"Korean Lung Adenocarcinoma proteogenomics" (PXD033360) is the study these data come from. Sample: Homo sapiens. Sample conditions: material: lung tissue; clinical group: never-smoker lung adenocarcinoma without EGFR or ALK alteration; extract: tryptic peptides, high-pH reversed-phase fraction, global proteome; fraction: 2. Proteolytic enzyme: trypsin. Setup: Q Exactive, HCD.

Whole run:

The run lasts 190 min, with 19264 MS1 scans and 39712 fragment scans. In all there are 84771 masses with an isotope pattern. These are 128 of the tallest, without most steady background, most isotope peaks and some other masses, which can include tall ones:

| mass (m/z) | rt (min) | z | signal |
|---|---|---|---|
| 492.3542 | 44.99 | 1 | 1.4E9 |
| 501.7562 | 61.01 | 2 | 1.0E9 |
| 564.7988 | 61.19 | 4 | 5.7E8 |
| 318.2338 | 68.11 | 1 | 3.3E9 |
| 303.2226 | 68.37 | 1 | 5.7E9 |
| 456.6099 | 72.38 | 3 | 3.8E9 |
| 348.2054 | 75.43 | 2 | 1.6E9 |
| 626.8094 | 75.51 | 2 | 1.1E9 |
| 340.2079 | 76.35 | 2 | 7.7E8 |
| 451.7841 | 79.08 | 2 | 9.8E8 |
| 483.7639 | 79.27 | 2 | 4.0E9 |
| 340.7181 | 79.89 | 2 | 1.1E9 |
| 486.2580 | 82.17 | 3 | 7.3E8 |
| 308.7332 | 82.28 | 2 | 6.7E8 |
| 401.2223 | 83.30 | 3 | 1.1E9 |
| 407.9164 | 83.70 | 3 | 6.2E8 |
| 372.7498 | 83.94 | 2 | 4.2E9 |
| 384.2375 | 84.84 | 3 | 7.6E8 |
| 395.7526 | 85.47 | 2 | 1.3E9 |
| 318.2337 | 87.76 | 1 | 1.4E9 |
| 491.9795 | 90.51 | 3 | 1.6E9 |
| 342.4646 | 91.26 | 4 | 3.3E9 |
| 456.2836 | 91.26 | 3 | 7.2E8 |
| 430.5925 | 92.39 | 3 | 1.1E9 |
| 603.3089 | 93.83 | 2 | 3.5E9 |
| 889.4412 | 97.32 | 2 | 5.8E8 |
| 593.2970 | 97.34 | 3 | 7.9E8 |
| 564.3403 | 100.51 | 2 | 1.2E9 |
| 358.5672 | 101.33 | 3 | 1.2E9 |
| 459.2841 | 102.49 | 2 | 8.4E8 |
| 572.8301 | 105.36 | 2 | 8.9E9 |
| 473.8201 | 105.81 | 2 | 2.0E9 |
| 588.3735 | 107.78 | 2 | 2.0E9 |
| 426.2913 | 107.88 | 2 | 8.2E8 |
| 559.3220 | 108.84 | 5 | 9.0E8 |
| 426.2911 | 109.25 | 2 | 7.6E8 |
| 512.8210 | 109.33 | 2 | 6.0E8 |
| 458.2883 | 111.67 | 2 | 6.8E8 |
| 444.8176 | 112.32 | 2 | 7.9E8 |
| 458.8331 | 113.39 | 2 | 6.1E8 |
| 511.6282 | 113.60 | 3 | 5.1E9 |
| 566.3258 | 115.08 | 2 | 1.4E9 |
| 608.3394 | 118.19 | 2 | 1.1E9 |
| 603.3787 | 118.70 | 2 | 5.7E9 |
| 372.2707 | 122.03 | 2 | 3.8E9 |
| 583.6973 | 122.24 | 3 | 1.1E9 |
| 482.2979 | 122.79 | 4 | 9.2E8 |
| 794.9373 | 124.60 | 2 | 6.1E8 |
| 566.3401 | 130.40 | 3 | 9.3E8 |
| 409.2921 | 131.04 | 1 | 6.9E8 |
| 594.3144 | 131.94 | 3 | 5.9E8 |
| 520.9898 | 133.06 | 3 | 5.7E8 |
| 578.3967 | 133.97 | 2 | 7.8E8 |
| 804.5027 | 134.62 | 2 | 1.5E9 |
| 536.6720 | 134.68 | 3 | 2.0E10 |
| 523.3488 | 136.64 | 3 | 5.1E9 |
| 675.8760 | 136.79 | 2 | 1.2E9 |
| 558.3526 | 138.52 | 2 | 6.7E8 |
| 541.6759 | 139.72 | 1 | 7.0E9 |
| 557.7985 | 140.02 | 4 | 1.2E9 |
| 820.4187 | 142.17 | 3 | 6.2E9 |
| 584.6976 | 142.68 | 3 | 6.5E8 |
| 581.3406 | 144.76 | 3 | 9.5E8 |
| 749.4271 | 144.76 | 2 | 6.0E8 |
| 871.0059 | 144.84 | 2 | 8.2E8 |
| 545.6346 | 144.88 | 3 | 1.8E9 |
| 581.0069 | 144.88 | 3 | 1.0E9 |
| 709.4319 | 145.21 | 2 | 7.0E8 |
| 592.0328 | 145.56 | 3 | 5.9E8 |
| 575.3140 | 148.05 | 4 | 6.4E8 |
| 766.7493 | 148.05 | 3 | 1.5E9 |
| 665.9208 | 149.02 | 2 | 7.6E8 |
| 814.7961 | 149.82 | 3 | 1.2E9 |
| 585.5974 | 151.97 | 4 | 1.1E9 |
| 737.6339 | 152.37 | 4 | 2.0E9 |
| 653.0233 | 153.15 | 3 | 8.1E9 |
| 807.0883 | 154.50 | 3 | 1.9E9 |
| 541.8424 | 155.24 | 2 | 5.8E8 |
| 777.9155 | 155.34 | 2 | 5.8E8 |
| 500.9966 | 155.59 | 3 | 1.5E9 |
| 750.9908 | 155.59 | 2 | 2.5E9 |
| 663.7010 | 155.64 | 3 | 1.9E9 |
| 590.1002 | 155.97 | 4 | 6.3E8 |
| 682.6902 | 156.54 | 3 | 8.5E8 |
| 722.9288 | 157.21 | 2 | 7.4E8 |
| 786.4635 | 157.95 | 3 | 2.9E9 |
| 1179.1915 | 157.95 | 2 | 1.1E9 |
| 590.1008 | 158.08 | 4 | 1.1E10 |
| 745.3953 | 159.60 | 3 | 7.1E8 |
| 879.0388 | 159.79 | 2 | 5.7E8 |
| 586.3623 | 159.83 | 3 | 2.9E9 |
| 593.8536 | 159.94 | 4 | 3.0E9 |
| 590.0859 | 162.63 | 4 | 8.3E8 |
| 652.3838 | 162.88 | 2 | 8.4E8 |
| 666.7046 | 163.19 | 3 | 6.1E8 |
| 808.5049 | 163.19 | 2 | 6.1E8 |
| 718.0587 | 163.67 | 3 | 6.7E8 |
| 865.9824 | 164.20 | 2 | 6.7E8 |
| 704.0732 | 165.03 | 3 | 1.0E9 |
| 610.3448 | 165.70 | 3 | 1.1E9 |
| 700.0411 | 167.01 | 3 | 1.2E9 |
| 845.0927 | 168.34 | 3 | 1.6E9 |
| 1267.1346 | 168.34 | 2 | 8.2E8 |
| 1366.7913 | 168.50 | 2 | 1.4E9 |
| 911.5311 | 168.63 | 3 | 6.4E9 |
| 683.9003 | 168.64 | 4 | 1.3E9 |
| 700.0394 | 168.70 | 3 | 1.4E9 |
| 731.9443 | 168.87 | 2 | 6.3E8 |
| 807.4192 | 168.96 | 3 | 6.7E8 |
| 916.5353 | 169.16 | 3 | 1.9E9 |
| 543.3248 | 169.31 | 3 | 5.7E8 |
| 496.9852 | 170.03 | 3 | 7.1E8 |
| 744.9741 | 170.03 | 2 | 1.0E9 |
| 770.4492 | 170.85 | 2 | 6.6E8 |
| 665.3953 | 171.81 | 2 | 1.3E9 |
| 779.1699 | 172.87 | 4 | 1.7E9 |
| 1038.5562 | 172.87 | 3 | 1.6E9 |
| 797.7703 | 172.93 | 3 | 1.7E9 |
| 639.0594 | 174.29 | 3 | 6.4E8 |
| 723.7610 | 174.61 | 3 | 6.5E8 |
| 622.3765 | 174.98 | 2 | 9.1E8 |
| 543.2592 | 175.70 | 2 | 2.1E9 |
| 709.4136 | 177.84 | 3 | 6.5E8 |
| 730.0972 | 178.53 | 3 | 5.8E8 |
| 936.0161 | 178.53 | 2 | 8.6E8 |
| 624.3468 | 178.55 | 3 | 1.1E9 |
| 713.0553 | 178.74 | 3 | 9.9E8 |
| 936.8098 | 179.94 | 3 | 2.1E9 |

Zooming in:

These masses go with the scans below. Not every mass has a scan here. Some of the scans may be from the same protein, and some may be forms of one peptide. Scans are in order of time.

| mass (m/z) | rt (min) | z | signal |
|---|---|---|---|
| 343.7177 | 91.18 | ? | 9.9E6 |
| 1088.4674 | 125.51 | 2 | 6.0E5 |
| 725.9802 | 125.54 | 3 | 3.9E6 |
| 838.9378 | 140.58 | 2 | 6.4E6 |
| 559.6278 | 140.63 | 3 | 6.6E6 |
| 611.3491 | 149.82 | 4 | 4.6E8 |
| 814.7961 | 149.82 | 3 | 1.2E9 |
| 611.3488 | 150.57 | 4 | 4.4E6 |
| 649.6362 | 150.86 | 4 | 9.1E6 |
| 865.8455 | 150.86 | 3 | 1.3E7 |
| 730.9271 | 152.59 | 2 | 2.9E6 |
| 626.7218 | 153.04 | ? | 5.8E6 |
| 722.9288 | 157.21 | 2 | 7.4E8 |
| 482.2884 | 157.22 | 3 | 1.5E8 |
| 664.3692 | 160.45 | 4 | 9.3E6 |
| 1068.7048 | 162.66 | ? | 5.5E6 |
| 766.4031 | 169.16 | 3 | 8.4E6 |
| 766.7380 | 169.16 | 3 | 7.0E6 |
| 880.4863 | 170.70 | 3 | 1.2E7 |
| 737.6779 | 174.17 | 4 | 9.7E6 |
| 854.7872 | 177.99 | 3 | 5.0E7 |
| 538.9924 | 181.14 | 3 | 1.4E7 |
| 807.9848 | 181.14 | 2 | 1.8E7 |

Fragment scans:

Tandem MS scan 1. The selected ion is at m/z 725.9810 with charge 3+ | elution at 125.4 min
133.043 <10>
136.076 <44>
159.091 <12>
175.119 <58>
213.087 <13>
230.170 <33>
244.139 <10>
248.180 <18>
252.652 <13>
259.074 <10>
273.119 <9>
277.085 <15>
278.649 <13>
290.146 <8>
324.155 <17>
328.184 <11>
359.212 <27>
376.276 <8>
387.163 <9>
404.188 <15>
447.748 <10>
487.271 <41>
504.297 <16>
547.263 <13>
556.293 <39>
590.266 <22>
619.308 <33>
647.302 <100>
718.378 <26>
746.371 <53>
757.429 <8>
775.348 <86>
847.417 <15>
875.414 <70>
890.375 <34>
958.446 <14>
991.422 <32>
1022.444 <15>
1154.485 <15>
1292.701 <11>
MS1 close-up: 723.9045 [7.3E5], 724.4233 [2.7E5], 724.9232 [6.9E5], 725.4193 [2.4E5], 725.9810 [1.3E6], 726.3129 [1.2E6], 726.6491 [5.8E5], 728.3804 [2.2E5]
Peak labels:
133.043: C(cam) immonium
136.076: Y immonium
159.091: W immonium
175.119: y1
230.170: intact tag
259.074: internal EM[Oxidation]-18
273.119: y2-17
277.085: internal EM[Oxidation]
290.146: y2
359.212: b1
387.163: y3-17
404.188: y3
487.271: b2
590.266: y4
619.308: a3
647.302: b3
718.378: a4
746.371: b4
775.348: y6
847.417: a5
875.414: b5
890.375: y7
958.446: b6-64
991.422: y8
1022.444: b6
1154.485: y9
First choice: [TMT6plex]-EQC[Carbamidomethyl]VEM[Oxidation]YTDGQWNDR, 99%

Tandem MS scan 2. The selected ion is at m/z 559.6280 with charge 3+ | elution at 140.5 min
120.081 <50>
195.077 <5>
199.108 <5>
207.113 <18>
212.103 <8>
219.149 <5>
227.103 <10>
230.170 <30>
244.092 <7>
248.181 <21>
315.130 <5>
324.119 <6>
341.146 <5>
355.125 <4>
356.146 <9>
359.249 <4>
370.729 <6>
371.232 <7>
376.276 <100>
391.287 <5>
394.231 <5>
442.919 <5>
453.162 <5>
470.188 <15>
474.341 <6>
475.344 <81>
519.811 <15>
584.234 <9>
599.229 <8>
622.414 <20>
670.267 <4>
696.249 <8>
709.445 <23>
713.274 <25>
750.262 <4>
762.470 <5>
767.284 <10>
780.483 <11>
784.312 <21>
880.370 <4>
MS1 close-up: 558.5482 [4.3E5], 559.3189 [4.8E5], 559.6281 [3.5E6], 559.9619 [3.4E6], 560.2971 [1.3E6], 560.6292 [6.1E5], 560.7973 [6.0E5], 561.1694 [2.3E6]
Peak labels:
120.081: F immonium
195.077: b2-17
199.108: internal PE-28
212.103: b2
227.103: internal PE
230.170: intact tag
244.092: internal EN
315.130: internal NEA
324.119: b3-17
341.146: b3
356.146: internal PEE
359.249: y1-17
376.276: y1
453.162: b4-17
470.188: b4
475.344: y2
584.234: b5
599.229: internal PEENE
622.414: y3
670.267: internal PEENEA
696.249: b6-17
709.445: y4
713.274: b6
762.470: y5-18
767.284: b7-17
780.483: y5
784.312: b7
880.370: b8-17
First choice: NPEENEAIASFVK[TMT6plex], 99%

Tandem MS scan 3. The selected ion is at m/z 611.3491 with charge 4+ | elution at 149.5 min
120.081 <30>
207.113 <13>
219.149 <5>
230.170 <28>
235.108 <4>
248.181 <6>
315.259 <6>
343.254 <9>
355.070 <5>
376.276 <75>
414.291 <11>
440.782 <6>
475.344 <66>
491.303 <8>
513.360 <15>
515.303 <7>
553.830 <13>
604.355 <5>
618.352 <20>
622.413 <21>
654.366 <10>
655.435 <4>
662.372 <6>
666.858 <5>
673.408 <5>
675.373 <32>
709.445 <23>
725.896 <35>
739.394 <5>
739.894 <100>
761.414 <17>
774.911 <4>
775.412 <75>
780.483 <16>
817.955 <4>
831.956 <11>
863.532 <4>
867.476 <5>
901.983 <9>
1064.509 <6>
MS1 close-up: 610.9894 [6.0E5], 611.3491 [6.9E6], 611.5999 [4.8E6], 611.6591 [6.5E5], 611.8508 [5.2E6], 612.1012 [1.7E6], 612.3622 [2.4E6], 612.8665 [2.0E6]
Compared with scan 2, this peptide measures about 765.51 Da heavier. Shared peaks include scan 2's y1, y2, y3, y4 and y5.
Peak labels:
120.081: F immonium
207.113: internal SF-28
230.170: intact tag
235.108: internal SF
315.259: a1
343.254: b1
376.276: y1
414.291: b2
440.782: b6^2
475.344: y2
513.360: b3
553.830: b8^2
618.352: b9^2
622.413: y3
666.858: b10-17^2
675.373: b10^2
709.445: y4
739.894: b11^2
775.412: b12^2
780.483: y5
831.956: b13^2
863.532: b6-17
867.476: b14^2
901.983: b15-18^2
First choice: [TMT6plex]-IAVPRNPEENEAIASFVK[TMT6plex], 99%

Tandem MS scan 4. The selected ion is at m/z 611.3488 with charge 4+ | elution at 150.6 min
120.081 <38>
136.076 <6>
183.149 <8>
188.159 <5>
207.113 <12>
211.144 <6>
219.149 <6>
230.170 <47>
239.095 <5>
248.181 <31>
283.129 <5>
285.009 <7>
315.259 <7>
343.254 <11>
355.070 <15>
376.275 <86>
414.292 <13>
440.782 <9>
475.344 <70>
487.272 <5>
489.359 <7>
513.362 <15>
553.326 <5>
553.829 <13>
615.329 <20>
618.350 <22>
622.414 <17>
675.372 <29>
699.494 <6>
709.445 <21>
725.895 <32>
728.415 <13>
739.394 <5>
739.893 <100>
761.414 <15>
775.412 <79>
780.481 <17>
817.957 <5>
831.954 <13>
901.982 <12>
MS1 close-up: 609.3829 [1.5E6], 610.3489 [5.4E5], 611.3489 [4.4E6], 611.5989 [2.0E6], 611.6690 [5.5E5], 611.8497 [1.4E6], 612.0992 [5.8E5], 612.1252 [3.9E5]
The same precursor as scan 3. The peaks in common include scan 3's b11^2, b12^2, b13^2, y1, y2, y3, y4 and y5.
Peak labels:
120.081: F immonium
230.170: intact tag
315.259: a1
343.254: b1
376.275: y1
414.292: b2
440.782: b6^2
475.344: y2
513.362: b3
553.829: b8^2
618.350: b9^2
622.414: y3
675.372: b10^2
709.445: y4
739.893: b11^2
775.412: b12^2
780.481: y5
831.954: b13^2
901.982: b15-18^2
First choice: [TMT6plex]-IAVPRNPEENEAIASFVK[TMT6plex], 99%

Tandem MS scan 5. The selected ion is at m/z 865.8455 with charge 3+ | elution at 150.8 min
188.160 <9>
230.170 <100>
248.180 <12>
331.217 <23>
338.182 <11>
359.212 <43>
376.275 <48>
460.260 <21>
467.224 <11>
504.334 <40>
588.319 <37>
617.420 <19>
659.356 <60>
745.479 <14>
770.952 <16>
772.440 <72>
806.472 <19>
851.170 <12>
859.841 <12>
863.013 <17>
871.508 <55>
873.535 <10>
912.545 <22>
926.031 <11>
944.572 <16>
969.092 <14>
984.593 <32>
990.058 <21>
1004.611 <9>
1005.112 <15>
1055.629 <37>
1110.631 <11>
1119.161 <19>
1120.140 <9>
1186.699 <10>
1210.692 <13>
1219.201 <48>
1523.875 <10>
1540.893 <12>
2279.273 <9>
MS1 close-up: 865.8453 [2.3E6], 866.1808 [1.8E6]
Peak labels:
230.170: intact tag
331.217: a1
359.212: b1
376.275: y1
460.260: b2
504.334: y2
588.319: b3
617.420: y3
659.356: b4
745.479: y4
770.952: y11^2
772.440: b5
806.472: y12^2
859.841: precursor-18^3
863.013: y13^2
871.508: b6
873.535: y5
912.545: y14^2
926.031: b15^2
944.572: y6
969.092: y15^2
984.593: b7
990.058: b16^2
1004.611: y16^2
1005.112: y16^2 13C
1055.629: b8
1110.631: b18^2
1119.161: y18^2
1186.699: y8
1523.875: y11-17
1540.893: y11
First choice: [TMT6plex]-ETQALVLAPTRELAQQIQK[TMT6plex], 99%

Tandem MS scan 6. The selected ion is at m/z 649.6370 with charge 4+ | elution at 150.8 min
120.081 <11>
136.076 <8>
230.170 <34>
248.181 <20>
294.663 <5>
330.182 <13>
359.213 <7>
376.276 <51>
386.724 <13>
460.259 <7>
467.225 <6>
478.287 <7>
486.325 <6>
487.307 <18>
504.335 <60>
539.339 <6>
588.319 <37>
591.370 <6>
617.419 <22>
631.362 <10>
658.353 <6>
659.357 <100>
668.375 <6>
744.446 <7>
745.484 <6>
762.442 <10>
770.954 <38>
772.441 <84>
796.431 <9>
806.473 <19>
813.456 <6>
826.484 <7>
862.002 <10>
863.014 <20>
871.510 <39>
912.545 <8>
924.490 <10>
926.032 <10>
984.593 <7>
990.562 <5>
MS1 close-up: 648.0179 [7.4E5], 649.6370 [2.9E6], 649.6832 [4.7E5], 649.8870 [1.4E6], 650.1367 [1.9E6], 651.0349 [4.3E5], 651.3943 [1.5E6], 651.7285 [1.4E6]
The same neutral mass as scan 5, at another charge and at about the same time. The peaks in common include that scan's y1, y2, y3, y4, y11^2, y12^2, y13^2 and y14^2.
Peak labels:
230.170: intact tag
359.213: b1
376.276: y1
460.259: b2
486.325: y2-18
487.307: y2-17
504.335: y2
588.319: b3
617.419: y3
631.362: a4
659.357: b4
668.375: internal PTRELA
744.446: a5
745.484: y4
762.442: y11-17^2
770.954: y11^2
772.441: b5
806.473: y12^2
826.484: b13^2
862.002: b14^2
863.014: y13^2
871.510: b6
912.545: y14^2
926.032: b15^2
984.593: b7
First choice: [TMT6plex]-ETQALVLAPTRELAQQIQK[TMT6plex], 99%

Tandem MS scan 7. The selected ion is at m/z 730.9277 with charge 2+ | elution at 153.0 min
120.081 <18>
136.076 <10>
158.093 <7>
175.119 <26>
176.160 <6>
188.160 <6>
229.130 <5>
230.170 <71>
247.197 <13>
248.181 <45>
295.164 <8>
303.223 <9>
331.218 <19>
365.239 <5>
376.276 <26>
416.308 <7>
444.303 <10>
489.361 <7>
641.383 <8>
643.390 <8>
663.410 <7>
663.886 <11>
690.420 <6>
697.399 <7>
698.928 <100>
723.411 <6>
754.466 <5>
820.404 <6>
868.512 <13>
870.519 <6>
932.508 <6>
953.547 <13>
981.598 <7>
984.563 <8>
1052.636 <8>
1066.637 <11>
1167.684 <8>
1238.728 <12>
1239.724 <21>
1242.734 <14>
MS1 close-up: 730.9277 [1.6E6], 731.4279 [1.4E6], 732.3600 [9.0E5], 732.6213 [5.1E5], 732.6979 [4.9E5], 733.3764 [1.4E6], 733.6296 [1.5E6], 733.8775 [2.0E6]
Peak labels:
158.093: y1-17
175.119: y1
229.130: y2-17
230.170: intact tag
303.223: a1
331.218: b1
416.308: a2
444.303: b2
641.383: b4-64
643.390: y7
698.928: precursor-64^2
754.466: b5-64
868.512: b7-64
870.519: y9
932.508: b7
981.598: b8-64
1052.636: b9-64
1066.637: y11-64
First choice: [TMT6plex]-TLM[Oxidation]NLGGLAVAR, 99%

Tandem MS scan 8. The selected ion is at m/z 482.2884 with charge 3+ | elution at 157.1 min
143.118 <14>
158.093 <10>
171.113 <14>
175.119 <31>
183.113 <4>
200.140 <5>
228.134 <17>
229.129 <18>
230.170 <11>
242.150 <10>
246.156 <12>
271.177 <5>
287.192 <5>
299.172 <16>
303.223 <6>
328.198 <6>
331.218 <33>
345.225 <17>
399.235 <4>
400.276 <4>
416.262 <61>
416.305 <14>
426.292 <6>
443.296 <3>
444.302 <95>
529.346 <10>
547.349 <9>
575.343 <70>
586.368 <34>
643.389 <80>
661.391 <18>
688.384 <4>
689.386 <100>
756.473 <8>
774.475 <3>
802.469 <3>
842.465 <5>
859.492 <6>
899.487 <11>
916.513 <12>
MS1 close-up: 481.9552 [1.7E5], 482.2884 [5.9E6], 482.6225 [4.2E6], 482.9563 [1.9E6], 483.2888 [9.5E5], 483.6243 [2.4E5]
Relative to scan 7, this peptide measures about 16.00 Da lighter. Shared peaks include scan 7's b1, b2, y1 and y7. Moved by the same mass: scan 7's b7 to 916.513.
Peak labels:
143.118: internal LG-28
158.093: y1-17
171.113: internal LG
175.119: y1
200.140: internal NL-28
228.134: internal NL
229.129: y2-17
230.170: intact tag
242.150: internal GLA
246.156: y2
299.172: internal GGLA
303.223: a1
328.198: y3-17
331.218: b1
345.225: y3
399.235: y4-17
416.262: y4
416.305: a2
426.292: b2-18
444.302: b2
529.346: y5
547.349: a3
575.343: b3
586.368: y6
643.389: y7
661.391: a4
689.386: b4
756.473: y8
774.475: a5
802.469: b5
842.465: b6-17
859.492: b6
899.487: b7-17
916.513: b7
First choice: [TMT6plex]-TLMNLGGLAVAR, 99%

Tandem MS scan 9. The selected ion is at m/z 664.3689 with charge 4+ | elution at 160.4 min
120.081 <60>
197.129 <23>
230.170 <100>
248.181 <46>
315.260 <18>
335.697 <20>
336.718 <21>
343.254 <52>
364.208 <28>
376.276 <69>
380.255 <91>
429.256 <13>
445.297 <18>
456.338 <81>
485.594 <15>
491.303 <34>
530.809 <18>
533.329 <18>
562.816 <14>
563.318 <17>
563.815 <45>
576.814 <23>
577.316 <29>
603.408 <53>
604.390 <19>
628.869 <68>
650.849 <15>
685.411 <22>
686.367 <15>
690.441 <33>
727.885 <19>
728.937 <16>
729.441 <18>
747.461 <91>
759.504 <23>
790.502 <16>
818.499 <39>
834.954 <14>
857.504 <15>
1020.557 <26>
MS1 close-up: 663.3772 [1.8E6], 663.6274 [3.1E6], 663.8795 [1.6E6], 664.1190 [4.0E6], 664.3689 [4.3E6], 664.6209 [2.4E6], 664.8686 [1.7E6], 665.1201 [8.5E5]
Peak labels:
120.081: F immonium
230.170: intact tag
315.260: a1
343.254: b1
376.276: y1
380.255: y5^2
429.256: y6-17^2
456.338: b2
530.809: y7^2
603.408: b3
690.441: b4
747.461: b5
759.504: y5
790.502: a6
818.499: b6
857.504: y6-17
1020.557: b8
First choice: [TMT6plex]-LLFSGASDNSIIM[Oxidation]WDIGGRK[TMT6plex], 90%

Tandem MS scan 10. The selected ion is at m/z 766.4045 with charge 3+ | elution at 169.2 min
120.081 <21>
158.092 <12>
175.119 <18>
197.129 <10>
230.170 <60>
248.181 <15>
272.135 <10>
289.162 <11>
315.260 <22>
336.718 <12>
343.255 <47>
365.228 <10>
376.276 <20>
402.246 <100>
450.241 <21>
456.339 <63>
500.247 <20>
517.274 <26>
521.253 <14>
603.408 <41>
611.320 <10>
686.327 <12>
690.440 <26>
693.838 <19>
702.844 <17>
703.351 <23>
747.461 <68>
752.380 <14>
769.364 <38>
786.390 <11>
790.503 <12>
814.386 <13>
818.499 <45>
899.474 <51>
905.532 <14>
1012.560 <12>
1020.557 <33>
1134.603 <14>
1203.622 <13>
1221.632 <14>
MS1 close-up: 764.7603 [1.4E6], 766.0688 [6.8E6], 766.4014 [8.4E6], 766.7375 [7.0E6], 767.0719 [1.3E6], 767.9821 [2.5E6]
Relative to scan 9, the neutral mass is about 357.25 Da lighter. Shared peaks include scan 9's b1, b2, b3, b4, b5, b6 and b8. Shifted by that mass: that scan's y5 to 402.246 (y4 here).
Peak labels:
120.081: F immonium
158.092: y1-17
175.119: y1
230.170: intact tag
272.135: y3-17
289.162: y3
315.260: a1
343.255: b1
402.246: y4
456.339: b2
500.247: y5-17
517.274: y5
603.408: b3
686.327: y6-17
690.440: b4
703.351: y6
747.461: b5
786.390: y7-64
790.503: a6
818.499: b6
899.474: y8-64
905.532: b7
1012.560: y9-64
1020.557: b8
1134.603: b9
1203.622: b10-18
1221.632: b10
First choice: [TMT6plex]-LLFSGASDNSIIM[Oxidation]WDIGGR, 90%

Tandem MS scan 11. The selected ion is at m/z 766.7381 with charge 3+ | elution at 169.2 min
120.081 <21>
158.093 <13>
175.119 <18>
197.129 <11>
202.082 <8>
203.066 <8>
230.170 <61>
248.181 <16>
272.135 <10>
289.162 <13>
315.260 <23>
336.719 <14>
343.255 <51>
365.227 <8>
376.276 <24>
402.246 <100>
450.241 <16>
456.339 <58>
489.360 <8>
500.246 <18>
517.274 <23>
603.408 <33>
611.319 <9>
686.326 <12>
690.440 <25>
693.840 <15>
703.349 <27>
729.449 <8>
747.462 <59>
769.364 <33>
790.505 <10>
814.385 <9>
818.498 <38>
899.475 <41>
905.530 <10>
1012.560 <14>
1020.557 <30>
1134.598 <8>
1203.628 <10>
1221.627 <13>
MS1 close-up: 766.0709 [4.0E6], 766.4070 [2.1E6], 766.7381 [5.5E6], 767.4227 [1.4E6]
Peak labels:
120.081: F immonium
158.093: y1-17
175.119: y1
202.082: internal NS
203.066: internal SD
230.170: intact tag
272.135: y3-17
289.162: y3
315.260: a1
343.255: b1
402.246: y4
456.339: b2
500.246: y5-17
517.274: y5
603.408: b3
686.326: y6-17
690.440: b4
703.349: y6
729.449: b5-18
747.462: b5
790.505: a6
818.498: b6
899.475: y8-64
905.530: b7
1012.560: y9-64
1020.557: b8
1134.598: b9
1203.628: b10-18
1221.627: b10
First choice: [TMT6plex]-LLFSGASDNSIIM[Oxidation]WDIGGR isolated at M+1, 90%

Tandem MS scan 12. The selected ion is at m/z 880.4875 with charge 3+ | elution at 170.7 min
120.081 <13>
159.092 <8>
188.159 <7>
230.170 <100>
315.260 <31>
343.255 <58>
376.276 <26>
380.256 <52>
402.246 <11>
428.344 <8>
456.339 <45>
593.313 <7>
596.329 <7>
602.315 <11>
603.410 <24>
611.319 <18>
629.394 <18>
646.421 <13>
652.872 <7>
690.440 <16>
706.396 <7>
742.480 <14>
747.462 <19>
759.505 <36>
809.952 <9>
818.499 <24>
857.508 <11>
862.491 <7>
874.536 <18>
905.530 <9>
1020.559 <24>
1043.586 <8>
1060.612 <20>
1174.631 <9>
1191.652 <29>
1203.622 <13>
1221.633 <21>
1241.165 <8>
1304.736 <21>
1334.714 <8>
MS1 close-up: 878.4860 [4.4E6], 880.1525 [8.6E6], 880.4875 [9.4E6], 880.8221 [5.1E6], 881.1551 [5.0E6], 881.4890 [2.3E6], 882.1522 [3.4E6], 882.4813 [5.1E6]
Peak labels:
120.081: F immonium
159.092: W immonium
230.170: intact tag
315.260: a1
343.255: b1
376.276: y1
380.256: y5^2
428.344: a2
456.339: b2
596.329: y8^2
603.410: b3
629.394: y4-17
646.421: y4
652.872: y9^2
690.440: b4
742.480: y5-17
747.462: b5
759.505: y5
809.952: y12^2
818.499: b6
857.508: y6-17
874.536: y6
905.530: b7
1020.559: b8
1043.586: y7-17
1060.612: y7
1174.631: y8-17
1191.652: y8
1203.622: b10-18
1221.633: b10
1304.736: y9
1334.714: b11
First choice: [TMT6plex]-LLFSGASDNSIIMWDIGGRK[TMT6plex] isolated at M+1, 99%

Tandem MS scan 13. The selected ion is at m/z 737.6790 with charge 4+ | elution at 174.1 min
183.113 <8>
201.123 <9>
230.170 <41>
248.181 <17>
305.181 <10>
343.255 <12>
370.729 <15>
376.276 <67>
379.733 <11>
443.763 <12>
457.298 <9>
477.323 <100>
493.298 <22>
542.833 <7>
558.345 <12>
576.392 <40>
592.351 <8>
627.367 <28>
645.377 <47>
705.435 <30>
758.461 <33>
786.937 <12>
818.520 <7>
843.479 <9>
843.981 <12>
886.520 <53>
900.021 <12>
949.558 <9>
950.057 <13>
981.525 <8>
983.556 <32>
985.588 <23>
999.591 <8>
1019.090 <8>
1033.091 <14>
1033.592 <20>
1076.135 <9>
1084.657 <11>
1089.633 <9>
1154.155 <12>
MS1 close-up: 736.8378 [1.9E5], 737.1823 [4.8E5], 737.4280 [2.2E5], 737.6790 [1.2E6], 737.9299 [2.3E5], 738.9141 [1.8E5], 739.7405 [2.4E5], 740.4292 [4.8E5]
Peak labels:
183.113: internal SI-18
201.123: internal SI
230.170: intact tag
343.255: b1
376.276: y1
457.298: b2
477.323: y2
558.345: b3
576.392: y3
627.367: b4-18
645.377: b4
705.435: y4
758.461: b5
818.520: y5
886.520: b6
985.588: b7
1084.657: b8
First choice: [TMT6plex]-LNTSIQVVLLSATM[Oxidation]PTDVLEVTK[TMT6plex] isolated at M+1, 85%; [TMT6plex]-LNTSIQVVLLSATMP[Oxidation]TDVLEVTK[TMT6plex] isolated at M+1, 15%

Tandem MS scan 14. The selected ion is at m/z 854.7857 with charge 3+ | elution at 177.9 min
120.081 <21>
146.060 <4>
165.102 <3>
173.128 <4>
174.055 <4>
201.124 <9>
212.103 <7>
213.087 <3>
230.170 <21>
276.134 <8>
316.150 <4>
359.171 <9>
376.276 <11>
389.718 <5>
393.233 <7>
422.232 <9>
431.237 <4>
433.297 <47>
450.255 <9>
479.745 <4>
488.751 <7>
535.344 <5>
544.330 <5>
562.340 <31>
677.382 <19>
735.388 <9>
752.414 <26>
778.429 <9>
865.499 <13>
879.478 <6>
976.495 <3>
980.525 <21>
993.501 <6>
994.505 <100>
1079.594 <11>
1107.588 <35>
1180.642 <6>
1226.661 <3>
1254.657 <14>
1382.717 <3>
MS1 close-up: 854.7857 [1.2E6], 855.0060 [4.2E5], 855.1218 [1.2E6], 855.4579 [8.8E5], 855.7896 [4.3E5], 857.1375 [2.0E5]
Peak labels:
120.081: F immonium
173.128: internal TV-28
201.124: internal TV
230.170: intact tag
276.134: internal FQ
316.150: internal TVD
376.276: y1
393.233: b1
433.297: y2
450.255: b2
535.344: a3
544.330: y3-18
562.340: y3
677.382: b4
735.388: y4-17
752.414: y4
778.429: b5
865.499: y5
879.478: b6
976.495: b7-18
980.525: y6
994.505: b7
1079.594: y7
1107.588: b8
1180.642: y8
1226.661: a9
1254.657: b9
1382.717: b10
First choice: [TMT6plex]-YGINTTDIFQTVDLW[Trp->Kynurenin]EGK[TMT6plex], 90%

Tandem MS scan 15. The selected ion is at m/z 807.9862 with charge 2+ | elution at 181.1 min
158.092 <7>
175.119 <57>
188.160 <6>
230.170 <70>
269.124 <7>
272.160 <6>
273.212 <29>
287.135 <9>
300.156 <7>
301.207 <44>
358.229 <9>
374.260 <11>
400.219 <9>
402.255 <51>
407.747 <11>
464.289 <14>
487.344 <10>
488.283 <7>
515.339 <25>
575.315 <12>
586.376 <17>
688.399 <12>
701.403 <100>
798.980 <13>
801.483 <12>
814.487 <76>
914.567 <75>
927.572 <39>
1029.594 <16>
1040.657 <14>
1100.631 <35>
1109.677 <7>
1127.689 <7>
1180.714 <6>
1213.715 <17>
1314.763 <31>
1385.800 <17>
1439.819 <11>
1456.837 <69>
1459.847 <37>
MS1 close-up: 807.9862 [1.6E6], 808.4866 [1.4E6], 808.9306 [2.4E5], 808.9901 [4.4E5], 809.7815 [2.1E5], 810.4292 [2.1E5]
Peak labels:
158.092: y1-17
175.119: y1
230.170: intact tag
272.160: internal LSA
273.212: a1
287.135: y2-17
300.156: internal IAD
301.207: b1
374.260: a2
400.219: y3-17
402.255: b2
487.344: a3
488.283: y4
515.339: b3
575.315: y5
586.376: b4
688.399: y6
701.403: b5
798.980: precursor-18^2
801.483: y7
814.487: b6
914.567: y8
927.572: b7
1029.594: y9
1040.657: b8
1100.631: y10
1109.677: b9-18
1127.689: b9
1180.714: b10-18
1213.715: y11
1314.763: y12
First choice: [TMT6plex]-ATIADLILSALER, 99%

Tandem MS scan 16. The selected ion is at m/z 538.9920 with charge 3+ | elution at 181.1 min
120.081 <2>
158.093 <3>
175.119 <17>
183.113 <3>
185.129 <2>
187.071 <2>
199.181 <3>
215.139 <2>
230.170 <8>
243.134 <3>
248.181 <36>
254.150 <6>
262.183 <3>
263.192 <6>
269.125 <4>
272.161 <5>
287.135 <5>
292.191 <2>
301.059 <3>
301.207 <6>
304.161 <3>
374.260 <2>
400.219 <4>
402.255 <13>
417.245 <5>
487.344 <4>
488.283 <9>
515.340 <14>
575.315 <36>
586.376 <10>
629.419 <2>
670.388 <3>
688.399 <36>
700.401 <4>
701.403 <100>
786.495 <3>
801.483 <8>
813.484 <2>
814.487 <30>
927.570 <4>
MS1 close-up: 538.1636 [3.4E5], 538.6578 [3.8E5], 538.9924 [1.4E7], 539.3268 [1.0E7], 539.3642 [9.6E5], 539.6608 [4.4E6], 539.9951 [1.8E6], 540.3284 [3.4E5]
The same neutral mass as scan 15, at another charge and at about the same time. Recurring here: scan 15's b5, b6, b7, y1, y4, y5, y6 and y7.
Peak labels:
158.093: y1-17
175.119: y1
185.129: internal IA
187.071: internal AD
215.139: internal TI
230.170: intact tag
243.134: internal LE
254.150: internal LSA-18
272.161: internal LSA
287.135: y2-17
301.207: b1
304.161: y2
374.260: a2
400.219: y3-17
402.255: b2
417.245: y3
487.344: a3
488.283: y4
515.340: b3
575.315: y5
586.376: b4
670.388: y6-18
688.399: y6
701.403: b5
786.495: a6
801.483: y7
814.487: b6
927.570: b7
First choice: [TMT6plex]-ATIADLILSALER, 99%

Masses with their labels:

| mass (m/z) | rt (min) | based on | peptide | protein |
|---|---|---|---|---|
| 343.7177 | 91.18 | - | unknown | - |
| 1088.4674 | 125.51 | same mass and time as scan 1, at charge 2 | [TMT6plex]-EQC[Carbamidomethyl]VEM[Oxidation]YTDGQWNDR | SFTPA1 (or a close relative) |
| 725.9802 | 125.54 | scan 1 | [TMT6plex]-EQC[Carbamidomethyl]VEM[Oxidation]YTDGQWNDR | SFTPA1 (or a close relative) |
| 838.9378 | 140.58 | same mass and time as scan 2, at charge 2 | NPEENEAIASFVK[TMT6plex] | SFTPA1 (or a close relative) |
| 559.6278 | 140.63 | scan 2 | NPEENEAIASFVK[TMT6plex] | SFTPA1 (or a close relative) |
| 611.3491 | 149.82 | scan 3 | [TMT6plex]-IAVPRNPEENEAIASFVK[TMT6plex] | SFTPA1 (or a close relative) |
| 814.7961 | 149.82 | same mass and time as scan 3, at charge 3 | [TMT6plex]-IAVPRNPEENEAIASFVK[TMT6plex] | SFTPA1 (or a close relative) |
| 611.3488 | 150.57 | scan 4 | [TMT6plex]-IAVPRNPEENEAIASFVK[TMT6plex] | SFTPA1 (or a close relative) |
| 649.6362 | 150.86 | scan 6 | [TMT6plex]-ETQALVLAPTRELAQQIQK[TMT6plex] | EIF4A2 |
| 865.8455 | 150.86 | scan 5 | [TMT6plex]-ETQALVLAPTRELAQQIQK[TMT6plex] | EIF4A2 |
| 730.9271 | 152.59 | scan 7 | [TMT6plex]-TLM[Oxidation]NLGGLAVAR | TAGLN2 |
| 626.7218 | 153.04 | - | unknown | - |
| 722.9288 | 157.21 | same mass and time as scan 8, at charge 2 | [TMT6plex]-TLMNLGGLAVAR | TAGLN2 |
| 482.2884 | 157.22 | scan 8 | [TMT6plex]-TLMNLGGLAVAR | TAGLN2 |
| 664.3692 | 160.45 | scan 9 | [TMT6plex]-LLFSGASDNSIIM[Oxidation]WDIGGRK[TMT6plex] | WDFY1 |
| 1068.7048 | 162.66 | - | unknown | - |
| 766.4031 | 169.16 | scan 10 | [TMT6plex]-LLFSGASDNSIIM[Oxidation]WDIGGR | WDFY1 |
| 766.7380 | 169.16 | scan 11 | [TMT6plex]-LLFSGASDNSIIM[Oxidation]WDIGGR isolated at M+1 | WDFY1 |
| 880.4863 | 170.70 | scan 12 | [TMT6plex]-LLFSGASDNSIIMWDIGGRK[TMT6plex] isolated at M+1 | WDFY1 |
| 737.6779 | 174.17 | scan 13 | [TMT6plex]-LNTSIQVVLLSATM[Oxidation]PTDVLEVTK[TMT6plex] isolated at M+1 (site uncertain) | EIF4A2 |
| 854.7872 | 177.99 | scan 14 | [TMT6plex]-YGINTTDIFQTVDLW[Trp->Kynurenin]EGK[TMT6plex] | TAGLN2 |
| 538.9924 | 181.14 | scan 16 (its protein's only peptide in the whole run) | [TMT6plex]-ATIADLILSALER | C16orf89 (rests on one peptide) |
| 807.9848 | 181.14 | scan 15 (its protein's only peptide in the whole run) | [TMT6plex]-ATIADLILSALER | C16orf89 (rests on one peptide) |

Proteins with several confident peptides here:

- Scans 1, 2, 3 and 4: 3 peptides of Pulmonary surfactant-associated protein A1 (SFTPA1, Q8IWL2). These scans cover residues 162-179 and 222-236 of its 248 residues. Each could also come from a close relative.
- Scans 5, 6 and 13: 2 peptides of Eukaryotic initiation factor 4A-II (EIF4A2, Q14240). These scans cover residues 101-119 and 204-226 of its 407 residues.
- Scans 7, 8 and 14: 2 peptides of Transgelin-2 (TAGLN2, P37802). These scans cover residues 103-120 and 128-139 of its 199 residues.
- Scans 9, 10, 11 and 12: 2 peptides of WD repeat and FYVE domain-containing protein 1 (WDFY1, Q8IWB7). These scans cover residues 213-232 of its 410 residues.